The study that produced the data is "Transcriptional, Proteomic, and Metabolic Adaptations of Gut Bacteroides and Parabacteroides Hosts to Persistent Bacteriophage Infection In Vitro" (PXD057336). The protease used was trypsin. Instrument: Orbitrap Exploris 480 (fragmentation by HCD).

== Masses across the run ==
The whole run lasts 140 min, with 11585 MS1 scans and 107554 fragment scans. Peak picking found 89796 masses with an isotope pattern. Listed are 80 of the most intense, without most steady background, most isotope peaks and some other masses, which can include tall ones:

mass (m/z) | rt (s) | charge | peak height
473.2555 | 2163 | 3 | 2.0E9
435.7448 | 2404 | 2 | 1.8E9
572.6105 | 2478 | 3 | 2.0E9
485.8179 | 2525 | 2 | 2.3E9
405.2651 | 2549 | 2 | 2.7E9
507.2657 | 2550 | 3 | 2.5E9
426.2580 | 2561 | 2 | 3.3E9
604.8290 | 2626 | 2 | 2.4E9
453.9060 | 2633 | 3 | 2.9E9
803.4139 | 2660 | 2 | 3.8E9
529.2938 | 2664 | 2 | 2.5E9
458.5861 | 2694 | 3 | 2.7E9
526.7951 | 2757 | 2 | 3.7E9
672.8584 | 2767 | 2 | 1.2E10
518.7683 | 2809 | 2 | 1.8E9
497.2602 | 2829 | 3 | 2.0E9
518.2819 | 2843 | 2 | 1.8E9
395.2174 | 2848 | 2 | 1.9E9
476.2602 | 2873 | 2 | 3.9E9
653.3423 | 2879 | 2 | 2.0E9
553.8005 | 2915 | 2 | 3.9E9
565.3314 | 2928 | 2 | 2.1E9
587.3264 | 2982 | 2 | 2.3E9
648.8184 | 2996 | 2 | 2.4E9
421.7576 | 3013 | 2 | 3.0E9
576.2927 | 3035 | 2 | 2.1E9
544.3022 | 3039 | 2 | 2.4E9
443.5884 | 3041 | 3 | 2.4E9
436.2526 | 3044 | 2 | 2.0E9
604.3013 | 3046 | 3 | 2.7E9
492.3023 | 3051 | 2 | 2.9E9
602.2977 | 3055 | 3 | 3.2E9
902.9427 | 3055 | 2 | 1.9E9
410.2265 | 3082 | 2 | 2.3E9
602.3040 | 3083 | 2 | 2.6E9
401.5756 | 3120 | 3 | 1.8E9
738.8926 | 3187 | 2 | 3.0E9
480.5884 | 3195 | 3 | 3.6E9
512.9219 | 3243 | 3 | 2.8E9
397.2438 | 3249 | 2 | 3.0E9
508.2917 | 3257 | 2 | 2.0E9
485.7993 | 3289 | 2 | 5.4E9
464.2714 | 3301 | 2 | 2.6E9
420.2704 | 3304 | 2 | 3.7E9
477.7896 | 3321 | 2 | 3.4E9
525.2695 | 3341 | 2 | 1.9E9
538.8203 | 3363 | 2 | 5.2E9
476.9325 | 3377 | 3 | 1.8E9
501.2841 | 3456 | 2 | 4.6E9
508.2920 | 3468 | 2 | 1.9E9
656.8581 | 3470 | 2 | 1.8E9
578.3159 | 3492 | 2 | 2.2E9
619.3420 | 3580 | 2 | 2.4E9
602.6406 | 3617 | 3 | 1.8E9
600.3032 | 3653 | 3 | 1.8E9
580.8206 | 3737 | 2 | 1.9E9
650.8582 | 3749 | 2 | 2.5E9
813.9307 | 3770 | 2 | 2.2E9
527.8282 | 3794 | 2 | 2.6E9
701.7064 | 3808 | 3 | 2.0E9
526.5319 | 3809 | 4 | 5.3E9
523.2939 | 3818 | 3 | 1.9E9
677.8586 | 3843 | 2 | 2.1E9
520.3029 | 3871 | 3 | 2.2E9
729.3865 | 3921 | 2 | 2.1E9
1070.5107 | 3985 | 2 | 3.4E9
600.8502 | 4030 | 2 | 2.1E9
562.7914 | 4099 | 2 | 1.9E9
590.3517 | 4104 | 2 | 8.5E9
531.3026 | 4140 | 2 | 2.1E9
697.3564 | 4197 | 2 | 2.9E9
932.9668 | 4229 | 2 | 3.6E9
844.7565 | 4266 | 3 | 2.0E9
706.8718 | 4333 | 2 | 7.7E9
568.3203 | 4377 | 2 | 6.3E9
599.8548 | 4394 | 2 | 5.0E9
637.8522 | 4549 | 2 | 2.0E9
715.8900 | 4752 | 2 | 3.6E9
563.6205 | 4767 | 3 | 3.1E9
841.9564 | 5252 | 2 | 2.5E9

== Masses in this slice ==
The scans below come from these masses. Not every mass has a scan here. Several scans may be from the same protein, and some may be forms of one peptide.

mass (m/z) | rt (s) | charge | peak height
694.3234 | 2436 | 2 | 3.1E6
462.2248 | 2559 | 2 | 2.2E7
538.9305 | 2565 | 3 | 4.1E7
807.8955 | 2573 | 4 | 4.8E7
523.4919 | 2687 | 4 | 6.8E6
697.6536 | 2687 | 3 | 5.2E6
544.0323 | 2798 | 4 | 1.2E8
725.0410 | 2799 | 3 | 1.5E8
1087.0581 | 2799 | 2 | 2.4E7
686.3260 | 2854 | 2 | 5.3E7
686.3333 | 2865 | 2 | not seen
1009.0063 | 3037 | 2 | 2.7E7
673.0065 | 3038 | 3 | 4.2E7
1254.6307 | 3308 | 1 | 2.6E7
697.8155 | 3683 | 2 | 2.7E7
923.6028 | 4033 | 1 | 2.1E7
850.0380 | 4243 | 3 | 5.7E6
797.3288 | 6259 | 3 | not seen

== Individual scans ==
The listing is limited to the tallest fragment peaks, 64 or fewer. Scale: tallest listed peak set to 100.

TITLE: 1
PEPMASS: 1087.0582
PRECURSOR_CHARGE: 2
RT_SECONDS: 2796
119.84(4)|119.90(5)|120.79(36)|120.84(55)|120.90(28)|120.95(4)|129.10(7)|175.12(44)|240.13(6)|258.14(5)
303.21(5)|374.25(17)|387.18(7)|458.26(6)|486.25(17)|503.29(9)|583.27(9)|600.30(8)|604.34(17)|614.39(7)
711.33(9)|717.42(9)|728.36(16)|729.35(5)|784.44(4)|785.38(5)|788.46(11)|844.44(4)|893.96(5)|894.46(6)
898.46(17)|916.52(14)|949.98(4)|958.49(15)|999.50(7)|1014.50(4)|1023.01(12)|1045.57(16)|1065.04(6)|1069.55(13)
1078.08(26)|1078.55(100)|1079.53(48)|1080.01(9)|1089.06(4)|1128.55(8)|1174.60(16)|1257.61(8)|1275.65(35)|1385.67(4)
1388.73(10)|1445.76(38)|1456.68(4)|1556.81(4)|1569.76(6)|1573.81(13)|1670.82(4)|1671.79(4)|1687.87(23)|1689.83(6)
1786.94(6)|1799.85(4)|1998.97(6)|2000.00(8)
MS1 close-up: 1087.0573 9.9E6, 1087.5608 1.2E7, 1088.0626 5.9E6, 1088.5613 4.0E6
Peptide: KEEVNQGLTEEQALTEAKR
Certainty: confident, 99%
Could also be: nothing close
Peak assignments: 175.12 -> y1 +R; 303.21 -> y2 +K; 374.25 -> y3 +A; 503.29 -> y4 +E; 604.34 -> y5 +T; 717.42 -> y6 +L; 788.46 -> y7 +A; 916.52 -> y8 +Q; 1045.57 -> y9 +E; 1174.60 -> y10 +E; 1275.65 -> y11 +T; 1388.73 -> y12 +L; 1445.76 -> y13 +G; 1573.81 -> y14 +Q; 1687.87 -> y15 +N; 844.44 -> y15++; 1786.94 -> y16 +V; 893.96 -> y16++; 958.49 -> y17++ +E; 1023.01 -> y18++ +E; 258.14 -> b2 +KE; 387.18 -> b3 +E; 486.25 -> b4 +V; 600.30 -> b5 +N; 728.36 -> b6 +Q; 785.38 -> b7 +G; 898.46 -> b8 +L; 999.50 -> b9 +T; 1128.55 -> b10 +E; 1257.61 -> b11 +E; 1385.67 -> b12 +Q; 1456.68 -> b13 +A; 1569.76 -> b14 +L; 1670.82 -> b15 +T; 1799.85 -> b16 +E; 1998.97 -> b18 +AK; 1556.81 -> y14-NH3; 949.98 -> y17-NH3++; 1014.50 -> y18-NH3++; 240.13 -> b2-H2O; 583.27 -> b5-NH3; 711.33 -> b6-NH3; 458.26 -> a4; 1078.55 -> precursor-NH3++; 894.46 -> y16++ isotope

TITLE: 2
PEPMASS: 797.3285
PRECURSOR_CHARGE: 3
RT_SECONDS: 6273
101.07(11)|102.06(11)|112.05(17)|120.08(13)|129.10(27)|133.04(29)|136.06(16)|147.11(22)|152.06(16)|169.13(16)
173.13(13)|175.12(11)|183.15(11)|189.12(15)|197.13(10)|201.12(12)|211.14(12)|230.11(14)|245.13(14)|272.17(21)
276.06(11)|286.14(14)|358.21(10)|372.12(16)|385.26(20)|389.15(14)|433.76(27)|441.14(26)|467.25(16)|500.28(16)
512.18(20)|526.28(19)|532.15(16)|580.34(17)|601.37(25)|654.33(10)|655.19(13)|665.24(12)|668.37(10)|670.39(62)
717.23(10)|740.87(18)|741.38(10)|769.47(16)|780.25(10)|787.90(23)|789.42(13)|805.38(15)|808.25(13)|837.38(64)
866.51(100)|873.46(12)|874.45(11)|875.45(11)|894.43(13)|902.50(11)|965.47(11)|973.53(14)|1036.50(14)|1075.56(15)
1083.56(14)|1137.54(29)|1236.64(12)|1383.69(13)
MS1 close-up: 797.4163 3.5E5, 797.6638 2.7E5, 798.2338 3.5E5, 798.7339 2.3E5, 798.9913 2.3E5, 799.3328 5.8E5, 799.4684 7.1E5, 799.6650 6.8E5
Peptide: C(pyrocam)LDC(cam)ANPGC(cam)M(ox)EGC(cam)PVGIDIPR
Certainty: tentative, 45%
Could also be: C(pyrocam)LDC(cam)ANP(ox)GC(cam)MEGC(cam)PVGIDIPR [doubtful, 30%]; other [doubtful, 25%]
Positional isomers that this scan does not fully resolve.
Peak assignments for the leading candidate: 175.12 -> y1 +R; 272.17 -> y2 +P; 385.26 -> y3 +I; 500.28 -> y4 +D; 670.39 -> y6 +GI; 866.51 -> y8 +PV; 433.76 -> y8++; 1083.56 -> y10 +GC(cam); 837.38 -> y15++; 372.12 -> b3 +C(pyrocam)LD; 532.15 -> b4 +C(cam); 717.23 -> b6 +AN; 805.38 -> y15-CH4SO++; 286.14 -> internal GID; 389.15 -> internal LDC(cam); 102.06 -> immonium E; 133.04 -> immonium C(cam)

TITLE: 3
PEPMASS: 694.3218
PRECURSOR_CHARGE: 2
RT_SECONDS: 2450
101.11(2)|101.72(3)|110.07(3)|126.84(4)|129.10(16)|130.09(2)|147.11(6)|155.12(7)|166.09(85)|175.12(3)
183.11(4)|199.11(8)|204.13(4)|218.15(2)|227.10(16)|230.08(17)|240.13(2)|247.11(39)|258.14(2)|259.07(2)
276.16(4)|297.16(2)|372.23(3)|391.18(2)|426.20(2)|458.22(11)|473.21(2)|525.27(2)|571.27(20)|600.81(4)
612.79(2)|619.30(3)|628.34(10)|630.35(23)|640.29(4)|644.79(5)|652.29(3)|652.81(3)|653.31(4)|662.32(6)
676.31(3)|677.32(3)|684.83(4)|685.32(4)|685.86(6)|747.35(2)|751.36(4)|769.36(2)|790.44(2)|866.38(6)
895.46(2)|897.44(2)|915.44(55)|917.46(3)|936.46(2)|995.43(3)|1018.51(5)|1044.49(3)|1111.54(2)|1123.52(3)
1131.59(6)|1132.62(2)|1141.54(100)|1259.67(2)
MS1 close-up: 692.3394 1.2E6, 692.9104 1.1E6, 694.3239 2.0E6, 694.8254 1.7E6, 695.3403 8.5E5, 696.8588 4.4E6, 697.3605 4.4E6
Peptide: VM(ox)PEPAQEVDEK
Certainty: confident, 99%
Could also be: nothing close
Peak assignments: 147.11 -> y1 +K; 276.16 -> y2 +E; 391.18 -> y3 +D; 619.30 -> y5 +EV; 747.35 -> y6 +Q; 915.44 -> y8 +PA; 458.22 -> y8++; 1044.49 -> y9 +E; 1141.54 -> y10 +P; 571.27 -> y10++; 644.79 -> y11++ +M(ox); 247.11 -> b2 +VM(ox); 473.21 -> b4 +PE; 769.36 -> b7 +PAQ; 129.10 -> y1-H2O; 130.09 -> y1-NH3; 258.14 -> y2-H2O; 897.44 -> y8-H2O; 1123.52 -> y10-H2O; 612.79 -> y11-CH4SO++; 183.11 -> b2-CH4SO; 751.36 -> b7-H2O; 662.32 -> precursor-CH4SO++; 685.32 -> precursor-H2O++; 199.11 -> internal PE-CO; 227.10 -> internal PE; 297.16 -> internal PAQ; 426.20 -> internal EPAQ; 525.27 -> internal PAQEV; 640.29 -> internal PAQEVD; 652.29 -> internal PEPAQE; 101.11 -> immonium K

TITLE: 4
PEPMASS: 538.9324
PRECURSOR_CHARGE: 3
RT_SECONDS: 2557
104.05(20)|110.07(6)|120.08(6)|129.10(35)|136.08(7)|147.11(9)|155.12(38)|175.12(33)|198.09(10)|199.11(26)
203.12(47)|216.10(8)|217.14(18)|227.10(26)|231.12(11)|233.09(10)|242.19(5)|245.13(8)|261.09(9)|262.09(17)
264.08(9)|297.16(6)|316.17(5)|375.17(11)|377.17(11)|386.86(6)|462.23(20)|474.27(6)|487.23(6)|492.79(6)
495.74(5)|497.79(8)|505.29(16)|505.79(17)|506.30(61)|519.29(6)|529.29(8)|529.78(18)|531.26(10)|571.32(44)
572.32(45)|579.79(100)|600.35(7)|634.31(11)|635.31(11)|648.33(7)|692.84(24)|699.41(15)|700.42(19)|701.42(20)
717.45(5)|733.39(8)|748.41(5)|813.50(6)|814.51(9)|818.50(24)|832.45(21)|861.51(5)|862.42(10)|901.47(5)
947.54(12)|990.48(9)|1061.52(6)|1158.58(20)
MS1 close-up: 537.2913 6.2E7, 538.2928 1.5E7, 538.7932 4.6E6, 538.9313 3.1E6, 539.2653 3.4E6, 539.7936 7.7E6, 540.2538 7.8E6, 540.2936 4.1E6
Peptide: VMPEPAQEVDEKSR
Certainty: confident, 99%
Could also be: nothing close
Peak assignments: 175.12 -> y1 +R; 519.29 -> y4 +EKS; 634.31 -> y5 +D; 733.39 -> y6 +V; 862.42 -> y7 +E; 990.48 -> y8 +Q; 495.74 -> y8++; 1061.52 -> y9 +A; 531.26 -> y9++; 1158.58 -> y10 +P; 579.79 -> y10++; 692.84 -> y12++ +PE; 462.23 -> y12+++; 231.12 -> b2 +VM; 487.23 -> y8-NH3++; 635.31 -> y11-H2O++; 203.12 -> a2; 297.16 -> internal PAQ; 104.05 -> immonium M

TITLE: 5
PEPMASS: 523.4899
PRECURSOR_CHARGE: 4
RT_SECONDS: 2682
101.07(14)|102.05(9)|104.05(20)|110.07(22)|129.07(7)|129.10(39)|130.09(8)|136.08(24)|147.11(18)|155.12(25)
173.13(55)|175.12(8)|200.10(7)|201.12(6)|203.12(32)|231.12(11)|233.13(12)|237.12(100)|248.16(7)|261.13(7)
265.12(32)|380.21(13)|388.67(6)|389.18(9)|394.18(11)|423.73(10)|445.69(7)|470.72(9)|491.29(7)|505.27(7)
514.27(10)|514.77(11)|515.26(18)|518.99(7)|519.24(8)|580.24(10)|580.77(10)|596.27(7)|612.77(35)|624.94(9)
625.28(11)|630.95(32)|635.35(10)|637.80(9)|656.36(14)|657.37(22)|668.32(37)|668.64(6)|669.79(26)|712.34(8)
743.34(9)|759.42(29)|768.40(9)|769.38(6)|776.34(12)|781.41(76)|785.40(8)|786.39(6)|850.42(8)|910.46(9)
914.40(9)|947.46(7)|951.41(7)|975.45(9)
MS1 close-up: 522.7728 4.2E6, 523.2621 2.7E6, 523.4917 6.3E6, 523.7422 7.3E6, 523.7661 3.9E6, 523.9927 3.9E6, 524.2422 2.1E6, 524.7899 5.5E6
Peptide: SIEREEMHKLEEGESC(cam)K
Certainty: fairly confident, 90%
Could also be: nothing close
Peak assignments: 147.11 -> y1 +K; 394.18 -> y3 +SC(cam); 580.24 -> y5 +GE; 951.41 -> y8 +LEE; 630.95 -> y15+++; 668.64 -> y16+++ +I; 201.12 -> b2 +SI; 129.10 -> y1-H2O; 130.09 -> y1-NH3; 173.13 -> a2; 518.99 -> precursor-H2O++++; 102.05 -> immonium E; 104.05 -> immonium M; 110.07 -> immonium H; 519.24 -> precursor-H2O++++ isotope

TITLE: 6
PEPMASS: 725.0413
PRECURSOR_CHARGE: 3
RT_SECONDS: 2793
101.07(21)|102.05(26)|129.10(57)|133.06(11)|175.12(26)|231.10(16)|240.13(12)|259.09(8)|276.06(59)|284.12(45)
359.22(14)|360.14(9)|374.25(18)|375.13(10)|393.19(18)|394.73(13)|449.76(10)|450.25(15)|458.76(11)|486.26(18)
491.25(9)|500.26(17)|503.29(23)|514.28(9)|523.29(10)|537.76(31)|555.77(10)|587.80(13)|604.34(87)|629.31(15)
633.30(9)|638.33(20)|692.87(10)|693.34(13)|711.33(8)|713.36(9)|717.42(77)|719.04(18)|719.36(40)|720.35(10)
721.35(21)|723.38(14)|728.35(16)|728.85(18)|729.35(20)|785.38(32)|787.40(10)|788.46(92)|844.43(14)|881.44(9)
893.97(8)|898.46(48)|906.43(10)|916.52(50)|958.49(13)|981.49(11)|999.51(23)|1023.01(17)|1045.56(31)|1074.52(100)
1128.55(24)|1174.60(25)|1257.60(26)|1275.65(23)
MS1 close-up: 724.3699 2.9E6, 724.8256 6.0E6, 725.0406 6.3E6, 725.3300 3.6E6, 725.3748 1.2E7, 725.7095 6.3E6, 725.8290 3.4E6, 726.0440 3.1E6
Same neutral mass as scan 1, at another charge and at about the same time. The peaks in common include scan 1's y8, y9, y10, y11, y15++, y16++, y17++ and y18++.
Peptide: KEEVNQGLTEEQALTEAKR
Certainty: confident, 99%
Could also be: nothing close
Peak assignments: 175.12 -> y1 +R; 374.25 -> y3 +AK; 503.29 -> y4 +E; 604.34 -> y5 +T; 717.42 -> y6 +L; 359.22 -> y6++; 788.46 -> y7 +A; 394.73 -> y7++; 916.52 -> y8 +Q; 458.76 -> y8++; 1045.56 -> y9 +E; 523.29 -> y9++; 1174.60 -> y10 +E; 587.80 -> y10++; 1275.65 -> y11 +T; 638.33 -> y11++; 723.38 -> y13++ +GL; 787.40 -> y14++ +Q; 844.43 -> y15++ +N; 893.97 -> y16++ +V; 958.49 -> y17++ +E; 1023.01 -> y18++ +E; 486.26 -> b4; 728.35 -> b6 +NQ; 785.38 -> b7 +G; 393.19 -> b7++; 898.46 -> b8 +L; 999.51 -> b9 +T; 500.26 -> b9++; 1128.55 -> b10 +E; 1257.60 -> b11 +E; 629.31 -> b11++; 728.85 -> b13++ +QA; 449.76 -> y8-H2O++; 450.25 -> y8-NH3++; 514.28 -> y9-H2O++; 240.13 -> b2-H2O; 711.33 -> b6-NH3; 881.44 -> b8-NH3; 981.49 -> b9-H2O; 491.25 -> b9-H2O++; 555.77 -> b10-H2O++; 719.04 -> precursor-H2O+++; 719.36 -> precursor-NH3+++; 231.10 -> internal TE; 259.09 -> internal EE; 360.14 -> internal TEE; 101.07 -> immonium Q; 102.05 -> immonium E; 729.35 -> b13++ isotope
Another precursor seems to contribute: DC(cam)VPANAPYNAEK, charge 2, m/z 724.82; its peaks: 276.06 -> b2; 375.13 -> b3; 721.35 -> y6; 906.43 -> y8; 1074.52 -> y10

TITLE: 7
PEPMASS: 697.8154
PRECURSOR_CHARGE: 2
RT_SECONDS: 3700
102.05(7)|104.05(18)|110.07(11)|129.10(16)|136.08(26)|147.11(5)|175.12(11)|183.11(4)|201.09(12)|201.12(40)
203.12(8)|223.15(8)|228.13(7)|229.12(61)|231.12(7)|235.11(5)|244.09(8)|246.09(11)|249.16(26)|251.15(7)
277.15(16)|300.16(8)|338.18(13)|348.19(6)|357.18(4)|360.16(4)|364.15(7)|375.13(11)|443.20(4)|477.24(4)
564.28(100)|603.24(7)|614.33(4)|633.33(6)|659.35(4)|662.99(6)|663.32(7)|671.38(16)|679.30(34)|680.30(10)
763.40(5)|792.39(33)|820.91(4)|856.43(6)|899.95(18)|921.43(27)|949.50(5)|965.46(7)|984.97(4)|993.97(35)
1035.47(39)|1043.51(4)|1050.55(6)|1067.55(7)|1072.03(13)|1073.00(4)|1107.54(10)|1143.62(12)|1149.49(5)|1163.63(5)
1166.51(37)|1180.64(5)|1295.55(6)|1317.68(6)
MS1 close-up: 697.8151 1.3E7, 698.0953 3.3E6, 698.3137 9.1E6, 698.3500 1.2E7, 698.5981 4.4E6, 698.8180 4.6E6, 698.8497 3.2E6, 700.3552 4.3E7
Peptide: VEMNELDPEYR
Certainty: confident, 99%
Could also be: nothing close
Peak assignments: 175.12 -> y1 +R; 338.18 -> y2 +Y; 564.28 -> y4 +PE; 679.30 -> y5 +D; 792.39 -> y6 +L; 921.43 -> y7 +E; 1035.47 -> y8 +N; 1166.51 -> y9 +M; 1295.55 -> y10 +E; 229.12 -> b2 +VE; 360.16 -> b3 +M; 603.24 -> b5 +NE; 1149.49 -> y9-NH3; 201.12 -> a2; 244.09 -> internal NE; 246.09 -> internal MN; 357.18 -> internal NEL; 375.13 -> internal EMN; 102.05 -> immonium E; 104.05 -> immonium M; 136.08 -> immonium Y
Another precursor seems to contribute: IYAEVAGVGMSADAHHLTASHPEGLGAK, charge 4, m/z 698.10; its peaks: 147.11 -> y1; 277.15 -> b2; 348.19 -> b3; 477.24 -> b4; 1067.55 -> y11; 1317.68 -> y13

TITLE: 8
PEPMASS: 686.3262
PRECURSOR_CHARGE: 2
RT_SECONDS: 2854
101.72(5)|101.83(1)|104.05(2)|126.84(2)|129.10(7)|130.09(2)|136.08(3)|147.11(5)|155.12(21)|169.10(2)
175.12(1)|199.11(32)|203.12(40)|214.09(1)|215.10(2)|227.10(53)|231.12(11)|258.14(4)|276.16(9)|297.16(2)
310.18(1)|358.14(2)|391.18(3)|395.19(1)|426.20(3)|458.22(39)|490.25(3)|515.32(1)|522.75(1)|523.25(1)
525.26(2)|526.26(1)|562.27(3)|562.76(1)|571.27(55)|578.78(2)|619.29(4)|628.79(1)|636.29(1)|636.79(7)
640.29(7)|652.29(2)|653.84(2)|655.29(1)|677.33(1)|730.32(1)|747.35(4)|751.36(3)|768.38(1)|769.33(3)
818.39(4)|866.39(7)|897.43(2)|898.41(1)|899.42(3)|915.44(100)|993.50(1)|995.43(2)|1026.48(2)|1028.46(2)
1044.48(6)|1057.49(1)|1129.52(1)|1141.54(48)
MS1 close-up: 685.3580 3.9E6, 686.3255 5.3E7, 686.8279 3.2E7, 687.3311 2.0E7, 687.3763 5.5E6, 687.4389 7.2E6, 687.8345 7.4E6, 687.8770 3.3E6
Against scan 3, this peptide measures about 15.99 Da lighter. The peaks in common include that scan's y3, y5, y6, y8, y8++, y9, y10 and y10++. Shifted by that mass, divided by the ion's charge: scan 3's b2 to 231.12, y11++ to 636.79.
Peptide: VMPEPAQEVDEK
Certainty: confident, 99%
Could also be: nothing close
Peak assignments: 147.11 -> y1 +K; 276.16 -> y2 +E; 391.18 -> y3 +D; 490.25 -> y4 +V; 619.29 -> y5 +E; 747.35 -> y6 +Q; 818.39 -> y7 +A; 915.44 -> y8 +P; 458.22 -> y8++; 1044.48 -> y9 +E; 522.75 -> y9++; 1141.54 -> y10 +P; 571.27 -> y10++; 636.79 -> y11++ +M; 231.12 -> b2 +VM; 129.10 -> y1-H2O; 130.09 -> y1-NH3; 258.14 -> y2-H2O; 730.32 -> y6-NH3; 897.43 -> y8-H2O; 898.41 -> y8-NH3; 1026.48 -> y9-H2O; 562.27 -> y10-H2O++; 562.76 -> y10-NH3++; 203.12 -> a2; 169.10 -> internal PA; 199.11 -> internal PE-CO; 215.10 -> internal VD; 227.10 -> internal PE; 297.16 -> internal PAQ; 358.14 -> internal MPE; 395.19 -> internal PEPA; 426.20 -> internal EPAQ; 523.25 -> internal PEPAQ; 525.26 -> internal PAQEV; 640.29 -> internal PAQEVD; 652.29 -> internal PEPAQE; 104.05 -> immonium M

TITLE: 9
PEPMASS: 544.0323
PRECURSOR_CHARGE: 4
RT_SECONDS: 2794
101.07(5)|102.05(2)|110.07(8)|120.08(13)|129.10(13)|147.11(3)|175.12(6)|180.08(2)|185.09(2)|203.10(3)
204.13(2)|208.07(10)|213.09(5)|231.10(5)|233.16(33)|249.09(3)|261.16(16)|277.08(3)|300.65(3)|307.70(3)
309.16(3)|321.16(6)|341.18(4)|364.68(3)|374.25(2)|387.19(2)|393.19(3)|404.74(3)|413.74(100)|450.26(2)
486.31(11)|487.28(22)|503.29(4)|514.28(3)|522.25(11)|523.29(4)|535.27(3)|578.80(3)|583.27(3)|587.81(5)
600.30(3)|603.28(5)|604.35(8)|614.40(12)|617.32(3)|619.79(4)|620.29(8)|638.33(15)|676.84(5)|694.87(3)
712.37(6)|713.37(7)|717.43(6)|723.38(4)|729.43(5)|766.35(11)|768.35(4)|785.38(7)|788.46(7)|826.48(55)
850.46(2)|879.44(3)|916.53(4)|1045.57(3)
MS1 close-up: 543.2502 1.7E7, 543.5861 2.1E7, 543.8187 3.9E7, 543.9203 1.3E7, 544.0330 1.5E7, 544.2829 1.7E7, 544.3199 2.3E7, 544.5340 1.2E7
Same neutral mass as scan 1, at another charge and at about the same time. Shared peaks include that scan's y1, y3, y4, y5, y6, y7, y8 and y9.
Peptide: KEEVNQGLTEEQALTEAKR
Certainty: confident, 99%
Could also be: nothing close
Peak assignments: 175.12 -> y1 +R; 374.25 -> y3 +AK; 503.29 -> y4 +E; 604.35 -> y5 +T; 717.43 -> y6 +L; 788.46 -> y7 +A; 916.53 -> y8 +Q; 1045.57 -> y9 +E; 523.29 -> y9++; 587.81 -> y10++ +E; 638.33 -> y11++ +T; 694.87 -> y12++ +L; 723.38 -> y13++ +G; 387.19 -> b3 +KEE; 600.30 -> b5 +VN; 300.65 -> b5++; 364.68 -> b6++ +Q; 785.38 -> b7 +G; 393.19 -> b7++; 514.28 -> y9-H2O++; 578.80 -> y10-H2O++; 185.09 -> b3-H2O++; 583.27 -> b5-NH3; 768.35 -> b7-NH3; 620.29 -> b11-H2O++; 101.07 -> immonium Q; 102.05 -> immonium E

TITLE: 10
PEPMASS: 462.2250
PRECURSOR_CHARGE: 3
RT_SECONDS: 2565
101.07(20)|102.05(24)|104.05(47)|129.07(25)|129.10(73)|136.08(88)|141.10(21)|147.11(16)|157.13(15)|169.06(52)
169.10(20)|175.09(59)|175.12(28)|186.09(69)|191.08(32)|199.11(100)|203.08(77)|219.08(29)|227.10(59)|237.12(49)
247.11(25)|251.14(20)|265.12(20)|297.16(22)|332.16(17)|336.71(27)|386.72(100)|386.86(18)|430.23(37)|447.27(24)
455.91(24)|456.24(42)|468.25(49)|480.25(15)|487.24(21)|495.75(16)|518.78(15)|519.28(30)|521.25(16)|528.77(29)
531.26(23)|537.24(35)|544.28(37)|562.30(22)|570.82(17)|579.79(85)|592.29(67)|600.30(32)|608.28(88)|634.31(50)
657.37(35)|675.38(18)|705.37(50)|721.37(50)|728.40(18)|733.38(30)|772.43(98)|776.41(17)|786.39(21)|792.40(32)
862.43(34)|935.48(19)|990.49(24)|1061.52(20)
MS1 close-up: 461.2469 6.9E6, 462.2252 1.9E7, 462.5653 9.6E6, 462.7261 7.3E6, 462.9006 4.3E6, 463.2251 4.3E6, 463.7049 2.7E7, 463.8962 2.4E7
Compared with scan 4, this peptide measures about 230.12 Da lighter. Shared peaks include that scan's y5, y6, y7, y8, y8++, y9, y9++ and y10++.
Peptide: PEPAQEVDEKSR
Certainty: confident, 99%
Could also be: nothing close
Peak assignments: 175.12 -> y1 +R; 519.28 -> y4 +EKS; 634.31 -> y5 +D; 733.38 -> y6 +V; 862.43 -> y7 +E; 990.49 -> y8 +Q; 495.75 -> y8++; 1061.52 -> y9 +A; 531.26 -> y9++; 579.79 -> y10++ +P; 386.86 -> y10+++; 227.10 -> b2 +PE; 251.14 -> y4-H2O++; 487.24 -> y8-NH3++; 199.11 -> a2; 297.16 -> internal PAQ; 101.07 -> immonium Q; 102.05 -> immonium E

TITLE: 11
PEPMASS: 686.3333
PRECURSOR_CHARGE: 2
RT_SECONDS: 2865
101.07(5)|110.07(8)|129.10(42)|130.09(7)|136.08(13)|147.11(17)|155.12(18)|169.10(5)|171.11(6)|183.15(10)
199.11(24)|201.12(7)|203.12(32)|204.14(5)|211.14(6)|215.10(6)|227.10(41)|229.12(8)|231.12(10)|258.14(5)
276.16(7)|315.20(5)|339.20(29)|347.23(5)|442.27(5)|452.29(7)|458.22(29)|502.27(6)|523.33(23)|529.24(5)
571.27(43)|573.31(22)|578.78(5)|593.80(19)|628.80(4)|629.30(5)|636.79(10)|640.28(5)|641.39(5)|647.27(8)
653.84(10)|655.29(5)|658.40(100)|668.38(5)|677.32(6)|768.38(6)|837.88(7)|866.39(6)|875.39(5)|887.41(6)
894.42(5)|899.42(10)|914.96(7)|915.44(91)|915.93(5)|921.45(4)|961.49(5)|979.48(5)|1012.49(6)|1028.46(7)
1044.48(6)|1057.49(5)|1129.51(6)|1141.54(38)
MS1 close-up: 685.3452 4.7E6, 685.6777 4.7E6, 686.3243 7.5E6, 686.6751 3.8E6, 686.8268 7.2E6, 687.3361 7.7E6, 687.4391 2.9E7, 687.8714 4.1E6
The same precursor as scan 8 and at about the same time. Recurring here: that scan's y1, y2, y8, y8++, y9, y10, y10++ and y11++.
Peptide: VMPEPAQEVDEK
Certainty: fairly confident, 90%
Could also be: nothing close
Peak assignments: 147.11 -> y1 +K; 276.16 -> y2 +E; 915.44 -> y8; 458.22 -> y8++; 1044.48 -> y9 +E; 1141.54 -> y10 +P; 571.27 -> y10++; 636.79 -> y11++ +M; 231.12 -> b2 +VM; 129.10 -> y1-H2O; 130.09 -> y1-NH3; 258.14 -> y2-H2O; 203.12 -> a2; 677.32 -> precursor-H2O++; 101.07 -> immonium Q

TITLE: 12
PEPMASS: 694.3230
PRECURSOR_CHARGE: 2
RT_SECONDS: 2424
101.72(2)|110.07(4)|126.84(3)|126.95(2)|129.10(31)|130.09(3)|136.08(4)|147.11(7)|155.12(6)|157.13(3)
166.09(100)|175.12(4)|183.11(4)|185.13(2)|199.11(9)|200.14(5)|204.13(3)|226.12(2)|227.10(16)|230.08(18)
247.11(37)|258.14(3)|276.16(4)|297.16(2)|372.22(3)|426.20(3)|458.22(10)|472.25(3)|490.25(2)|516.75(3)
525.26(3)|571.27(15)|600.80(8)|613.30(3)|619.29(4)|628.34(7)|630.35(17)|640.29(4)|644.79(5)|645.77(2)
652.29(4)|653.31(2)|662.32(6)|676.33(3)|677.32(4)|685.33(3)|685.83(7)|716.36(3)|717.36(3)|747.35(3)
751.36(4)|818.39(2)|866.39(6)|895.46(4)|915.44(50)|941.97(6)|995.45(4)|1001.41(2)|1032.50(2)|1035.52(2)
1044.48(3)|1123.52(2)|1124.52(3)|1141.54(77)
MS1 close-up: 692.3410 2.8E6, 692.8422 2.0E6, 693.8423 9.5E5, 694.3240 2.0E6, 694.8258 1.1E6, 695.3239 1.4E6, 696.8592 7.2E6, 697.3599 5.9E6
The same precursor as scan 3 and at about the same time. Recurring here: scan 3's y5, y6, y8, y8++, y9, y10, y10++ and y11++.
Peptide: VM(ox)PEPAQEVDEK
Certainty: confident, 99%
Could also be: nothing close
Peak assignments: 147.11 -> y1 +K; 276.16 -> y2 +E; 490.25 -> y4 +VD; 619.29 -> y5 +E; 747.35 -> y6 +Q; 818.39 -> y7 +A; 915.44 -> y8 +P; 458.22 -> y8++; 1044.48 -> y9 +E; 1141.54 -> y10 +P; 571.27 -> y10++; 644.79 -> y11++ +M(ox); 247.11 -> b2 +VM(ox); 129.10 -> y1-H2O; 130.09 -> y1-NH3; 258.14 -> y2-H2O; 1123.52 -> y10-H2O; 183.11 -> b2-CH4SO; 662.32 -> precursor-CH4SO++; 199.11 -> internal PE-CO; 227.10 -> internal PE; 297.16 -> internal PAQ; 426.20 -> internal EPAQ; 525.26 -> internal PAQEV; 640.29 -> internal PAQEVD; 652.29 -> internal PEPAQE

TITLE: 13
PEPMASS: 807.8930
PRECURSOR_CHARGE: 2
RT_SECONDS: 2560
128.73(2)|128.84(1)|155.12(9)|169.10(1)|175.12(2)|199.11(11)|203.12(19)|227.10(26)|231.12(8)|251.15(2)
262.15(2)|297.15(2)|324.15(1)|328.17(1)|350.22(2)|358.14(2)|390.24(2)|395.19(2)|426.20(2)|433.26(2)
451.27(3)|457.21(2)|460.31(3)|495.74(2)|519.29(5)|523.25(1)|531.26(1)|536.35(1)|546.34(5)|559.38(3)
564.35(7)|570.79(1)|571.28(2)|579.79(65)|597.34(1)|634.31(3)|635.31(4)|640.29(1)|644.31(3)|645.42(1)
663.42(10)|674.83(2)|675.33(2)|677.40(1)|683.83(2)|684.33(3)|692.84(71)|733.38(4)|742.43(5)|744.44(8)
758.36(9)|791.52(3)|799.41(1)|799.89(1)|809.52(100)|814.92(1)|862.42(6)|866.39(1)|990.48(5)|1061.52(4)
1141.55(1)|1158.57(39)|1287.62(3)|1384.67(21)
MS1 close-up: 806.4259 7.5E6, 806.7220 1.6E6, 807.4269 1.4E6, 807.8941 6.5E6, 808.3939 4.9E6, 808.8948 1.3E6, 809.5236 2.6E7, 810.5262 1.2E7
Same neutral mass as scan 4, at another charge and at about the same time. The peaks in common include that scan's y7, y8, y8++, y9, y9++, y10, y10++ and y12++.
Peptide: VMPEPAQEVDEKSR
Certainty: confident, 99%
Could also be: nothing close
Peak assignments: 175.12 -> y1 +R; 262.15 -> y2 +S; 390.24 -> y3 +K; 519.29 -> y4 +E; 634.31 -> y5 +D; 733.38 -> y6 +V; 862.42 -> y7 +E; 990.48 -> y8 +Q; 495.74 -> y8++; 1061.52 -> y9 +A; 531.26 -> y9++; 1158.57 -> y10 +P; 579.79 -> y10++; 1287.62 -> y11 +E; 644.31 -> y11++; 1384.67 -> y12 +P; 692.84 -> y12++; 758.36 -> y13++ +M; 231.12 -> b2 +VM; 328.17 -> b3 +P; 457.21 -> b4 +E; 1141.55 -> y10-NH3; 570.79 -> y10-H2O++; 571.28 -> y10-NH3++; 635.31 -> y11-H2O++; 683.83 -> y12-H2O++; 684.33 -> y12-NH3++; 203.12 -> a2; 169.10 -> internal PA; 199.11 -> internal PE-CO; 227.10 -> internal PE; 297.15 -> internal PAQ; 324.15 -> internal PEP; 358.14 -> internal MPE; 395.19 -> internal PEPA; 426.20 -> internal EPAQ; 523.25 -> internal PEPAQ; 640.29 -> internal PAQEVD

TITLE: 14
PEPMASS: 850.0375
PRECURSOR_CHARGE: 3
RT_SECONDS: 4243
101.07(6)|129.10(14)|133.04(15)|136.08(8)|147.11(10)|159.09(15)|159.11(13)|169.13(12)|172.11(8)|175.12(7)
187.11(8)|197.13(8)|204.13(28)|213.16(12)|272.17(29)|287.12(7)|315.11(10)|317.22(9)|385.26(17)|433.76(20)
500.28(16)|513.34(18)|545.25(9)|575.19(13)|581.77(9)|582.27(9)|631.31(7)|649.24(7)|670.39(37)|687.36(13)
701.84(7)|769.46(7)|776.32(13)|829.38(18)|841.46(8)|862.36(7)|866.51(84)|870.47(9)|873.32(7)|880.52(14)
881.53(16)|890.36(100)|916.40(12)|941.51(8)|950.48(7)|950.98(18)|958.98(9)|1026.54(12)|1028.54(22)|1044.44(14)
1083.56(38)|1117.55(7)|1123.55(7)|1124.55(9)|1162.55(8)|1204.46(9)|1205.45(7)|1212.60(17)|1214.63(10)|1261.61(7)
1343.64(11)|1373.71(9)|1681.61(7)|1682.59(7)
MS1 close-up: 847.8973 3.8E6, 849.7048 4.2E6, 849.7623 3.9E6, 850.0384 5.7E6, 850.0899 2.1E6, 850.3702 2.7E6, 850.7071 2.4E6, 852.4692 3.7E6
Peptide: RC(cam)LDC(cam)ANPGC(cam)MEGC(cam)PVGIDIPR picked at isotope +1
Certainty: confident, 99%
Could also be: nothing close
Peak assignments: 175.12 -> y1 +R; 272.17 -> y2 +P; 385.26 -> y3 +I; 500.28 -> y4 +D; 670.39 -> y6 +GI; 769.46 -> y7 +V; 866.51 -> y8 +P; 433.76 -> y8++; 1026.54 -> y9 +C(cam); 1083.56 -> y10 +G; 1212.60 -> y11 +E; 1343.64 -> y12 +M; 829.38 -> y15++ +PGC(cam); 545.25 -> b4; 776.32 -> b6 +C(cam)A; 890.36 -> b7 +N; 1044.44 -> b9 +PG; 1204.46 -> b10 +C(cam); 862.36 -> a7; 169.13 -> internal PV-CO; 197.13 -> internal PV; 575.19 -> internal PGC(cam)ME; 133.04 -> immonium C(cam)

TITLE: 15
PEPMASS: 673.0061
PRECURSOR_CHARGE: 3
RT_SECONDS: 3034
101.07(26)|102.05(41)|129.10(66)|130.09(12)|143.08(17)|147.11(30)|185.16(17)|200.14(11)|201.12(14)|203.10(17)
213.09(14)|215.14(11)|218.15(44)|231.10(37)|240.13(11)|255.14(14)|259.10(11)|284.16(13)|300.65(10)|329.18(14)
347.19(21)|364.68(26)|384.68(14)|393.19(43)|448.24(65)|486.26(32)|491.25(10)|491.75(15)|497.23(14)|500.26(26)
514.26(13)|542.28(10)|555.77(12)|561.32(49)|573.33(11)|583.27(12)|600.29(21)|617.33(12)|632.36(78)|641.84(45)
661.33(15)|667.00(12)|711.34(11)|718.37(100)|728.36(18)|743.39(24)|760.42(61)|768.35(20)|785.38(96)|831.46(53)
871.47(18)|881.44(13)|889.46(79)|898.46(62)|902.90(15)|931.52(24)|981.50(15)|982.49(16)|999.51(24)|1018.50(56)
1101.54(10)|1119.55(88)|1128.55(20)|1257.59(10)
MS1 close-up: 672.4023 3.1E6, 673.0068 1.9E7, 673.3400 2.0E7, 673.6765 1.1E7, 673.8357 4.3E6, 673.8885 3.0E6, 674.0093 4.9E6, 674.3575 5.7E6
Compared with scan 9, this peptide measures about 156.10 Da lighter. The peaks in common include that scan's b5, b5++, b6++, b7 and b7++. Moved by the same mass: that scan's y3 to 218.15 (y2 here), y4 to 347.19 (y3 here), y5 to 448.24 (y4 here), y6 to 561.32 (y5 here), y7 to 632.36 (y6 here).
Peptide: KEEVNQGLTEEQALTEAK
Certainty: confident, 99%
Could also be: nothing close
Peak assignments: 147.11 -> y1 +K; 218.15 -> y2 +A; 347.19 -> y3 +E; 448.24 -> y4 +T; 561.32 -> y5 +L; 632.36 -> y6 +A; 760.42 -> y7 +Q; 889.46 -> y8 +E; 1018.50 -> y9 +E; 1119.55 -> y10 +T; 486.26 -> b4; 600.29 -> b5 +N; 300.65 -> b5++; 728.36 -> b6 +Q; 364.68 -> b6++; 785.38 -> b7 +G; 393.19 -> b7++; 898.46 -> b8 +L; 999.51 -> b9 +T; 500.26 -> b9++; 1128.55 -> b10 +E; 1257.59 -> b11 +E; 129.10 -> y1-H2O; 130.09 -> y1-NH3; 200.14 -> y2-H2O; 201.12 -> y2-NH3; 329.18 -> y3-H2O; 743.39 -> y7-NH3; 1101.54 -> y10-H2O; 240.13 -> b2-H2O; 583.27 -> b5-NH3; 711.34 -> b6-NH3; 768.35 -> b7-NH3; 384.68 -> b7-NH3++; 881.44 -> b8-NH3; 981.50 -> b9-H2O; 982.49 -> b9-NH3; 491.25 -> b9-H2O++; 491.75 -> b9-NH3++; 555.77 -> b10-H2O++; 667.00 -> precursor-H2O+++; 203.10 -> internal TE-CO; 213.09 -> internal TE-H2O; 215.14 -> internal LT; 231.10 -> internal TE; 101.07 -> immonium Q; 102.05 -> immonium E

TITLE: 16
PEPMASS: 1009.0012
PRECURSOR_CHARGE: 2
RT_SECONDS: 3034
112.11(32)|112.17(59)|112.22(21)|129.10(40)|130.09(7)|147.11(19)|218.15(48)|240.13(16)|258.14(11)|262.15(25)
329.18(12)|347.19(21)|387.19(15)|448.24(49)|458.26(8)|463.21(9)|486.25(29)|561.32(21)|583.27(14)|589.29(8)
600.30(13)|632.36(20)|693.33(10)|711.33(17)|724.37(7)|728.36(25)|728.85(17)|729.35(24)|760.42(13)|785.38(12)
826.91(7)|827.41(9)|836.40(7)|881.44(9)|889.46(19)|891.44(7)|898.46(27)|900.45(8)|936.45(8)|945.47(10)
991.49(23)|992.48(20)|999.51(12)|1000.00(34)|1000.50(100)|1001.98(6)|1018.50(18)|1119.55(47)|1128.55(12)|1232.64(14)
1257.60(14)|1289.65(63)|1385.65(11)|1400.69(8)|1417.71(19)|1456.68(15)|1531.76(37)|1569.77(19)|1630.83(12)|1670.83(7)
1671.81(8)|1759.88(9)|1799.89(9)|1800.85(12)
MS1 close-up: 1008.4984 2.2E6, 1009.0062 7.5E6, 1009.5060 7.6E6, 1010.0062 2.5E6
The same neutral mass as scan 15, in a different charge state and at about the same time. Shared peaks include scan 15's y3, y4, y5, y6, y7, y8, y9 and y10.
Peptide: KEEVNQGLTEEQALTEAK
Certainty: fairly confident, 90%
Could also be: nothing close
Peak assignments: 147.11 -> y1 +K; 218.15 -> y2 +A; 347.19 -> y3 +E; 448.24 -> y4 +T; 561.32 -> y5 +L; 632.36 -> y6 +A; 760.42 -> y7 +Q; 889.46 -> y8 +E; 1018.50 -> y9 +E; 1119.55 -> y10 +T; 1232.64 -> y11 +L; 1289.65 -> y12 +G; 1417.71 -> y13 +Q; 1531.76 -> y14 +N; 1630.83 -> y15 +V; 1759.88 -> y16 +E; 258.14 -> b2 +KE; 387.19 -> b3 +E; 486.25 -> b4 +V; 600.30 -> b5 +N; 728.36 -> b6 +Q; 785.38 -> b7 +G; 898.46 -> b8 +L; 999.51 -> b9 +T; 1128.55 -> b10 +E; 1257.60 -> b11 +E; 1385.65 -> b12 +Q; 693.33 -> b12++; 1456.68 -> b13 +A; 728.85 -> b13++; 1569.77 -> b14 +L; 1670.83 -> b15 +T; 129.10 -> y1-H2O; 130.09 -> y1-NH3; 329.18 -> y3-H2O; 1400.69 -> y13-NH3; 936.45 -> y17-NH3++; 240.13 -> b2-H2O; 583.27 -> b5-NH3; 711.33 -> b6-NH3; 881.44 -> b8-NH3; 826.91 -> b15-H2O++; 827.41 -> b15-NH3++; 458.26 -> a4; 1000.00 -> precursor-H2O++; 1000.50 -> precursor-NH3++; 729.35 -> b13++ isotope

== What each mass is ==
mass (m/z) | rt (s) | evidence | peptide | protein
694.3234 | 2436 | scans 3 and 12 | VM(ox)PEPAQEVDEK | Bifunctional dihydroorotate dehydrogenase B NAD binding subunit/NADPH-dependent glutamate synthase (A0A415N8D1)
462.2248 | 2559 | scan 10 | PEPAQEVDEKSR | Bifunctional dihydroorotate dehydrogenase B NAD binding subunit/NADPH-dependent glutamate synthase (A0A415N8D1)
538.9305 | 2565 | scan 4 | VMPEPAQEVDEKSR | Bifunctional dihydroorotate dehydrogenase B NAD binding subunit/NADPH-dependent glutamate synthase (A0A415N8D1)
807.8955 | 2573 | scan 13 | VMPEPAQEVDEKSR | Bifunctional dihydroorotate dehydrogenase B NAD binding subunit/NADPH-dependent glutamate synthase (A0A415N8D1)
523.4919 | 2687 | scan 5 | SIEREEMHKLEEGESC(cam)K | Bifunctional dihydroorotate dehydrogenase B NAD binding subunit/NADPH-dependent glutamate synthase (A0A415N8D1)
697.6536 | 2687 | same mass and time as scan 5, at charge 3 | SIEREEMHKLEEGESC(cam)K | Bifunctional dihydroorotate dehydrogenase B NAD binding subunit/NADPH-dependent glutamate synthase (A0A415N8D1)
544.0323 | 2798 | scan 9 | KEEVNQGLTEEQALTEAKR | Bifunctional dihydroorotate dehydrogenase B NAD binding subunit/NADPH-dependent glutamate synthase (A0A415N8D1)
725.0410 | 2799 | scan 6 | KEEVNQGLTEEQALTEAKR | Bifunctional dihydroorotate dehydrogenase B NAD binding subunit/NADPH-dependent glutamate synthase (A0A415N8D1)
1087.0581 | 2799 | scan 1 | KEEVNQGLTEEQALTEAKR | Bifunctional dihydroorotate dehydrogenase B NAD binding subunit/NADPH-dependent glutamate synthase (A0A415N8D1)
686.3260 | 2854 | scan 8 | VMPEPAQEVDEK | Bifunctional dihydroorotate dehydrogenase B NAD binding subunit/NADPH-dependent glutamate synthase (A0A415N8D1)
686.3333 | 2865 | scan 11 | VMPEPAQEVDEK | Bifunctional dihydroorotate dehydrogenase B NAD binding subunit/NADPH-dependent glutamate synthase (A0A415N8D1)
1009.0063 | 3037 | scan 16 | KEEVNQGLTEEQALTEAK | Bifunctional dihydroorotate dehydrogenase B NAD binding subunit/NADPH-dependent glutamate synthase (A0A415N8D1)
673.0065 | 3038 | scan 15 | KEEVNQGLTEEQALTEAK | Bifunctional dihydroorotate dehydrogenase B NAD binding subunit/NADPH-dependent glutamate synthase (A0A415N8D1)
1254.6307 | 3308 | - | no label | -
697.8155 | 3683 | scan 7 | VEMNELDPEYR | Bifunctional dihydroorotate dehydrogenase B NAD binding subunit/NADPH-dependent glutamate synthase (A0A415N8D1)
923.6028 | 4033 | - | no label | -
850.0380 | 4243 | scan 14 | RC(cam)LDC(cam)ANPGC(cam)MEGC(cam)PVGIDIPR picked at isotope +1 | Bifunctional dihydroorotate dehydrogenase B NAD binding subunit/NADPH-dependent glutamate synthase (A0A415N8D1)
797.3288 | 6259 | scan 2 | C(pyrocam)LDC(cam)ANPGC(cam)M(ox)EGC(cam)PVGIDIPR (only a guess) | Bifunctional dihydroorotate dehydrogenase B NAD binding subunit/NADPH-dependent glutamate synthase (A0A415N8D1), if the peptide is right

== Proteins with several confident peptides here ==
- Scans 1, 3, 4, 5, 6, 7, 8, 9, 10, 11, 12, 13, 14, 15 and 16: 8 peptides of Bifunctional dihydroorotate dehydrogenase B NAD binding subunit/NADPH-dependent glutamate synthase (DWZ95_12050, A0A415N8D1, Bacteroides intestinalis). These scans cover residues 261-291, 314-324 and 329-368 of its 768 residues. Scan 2 may belong here too.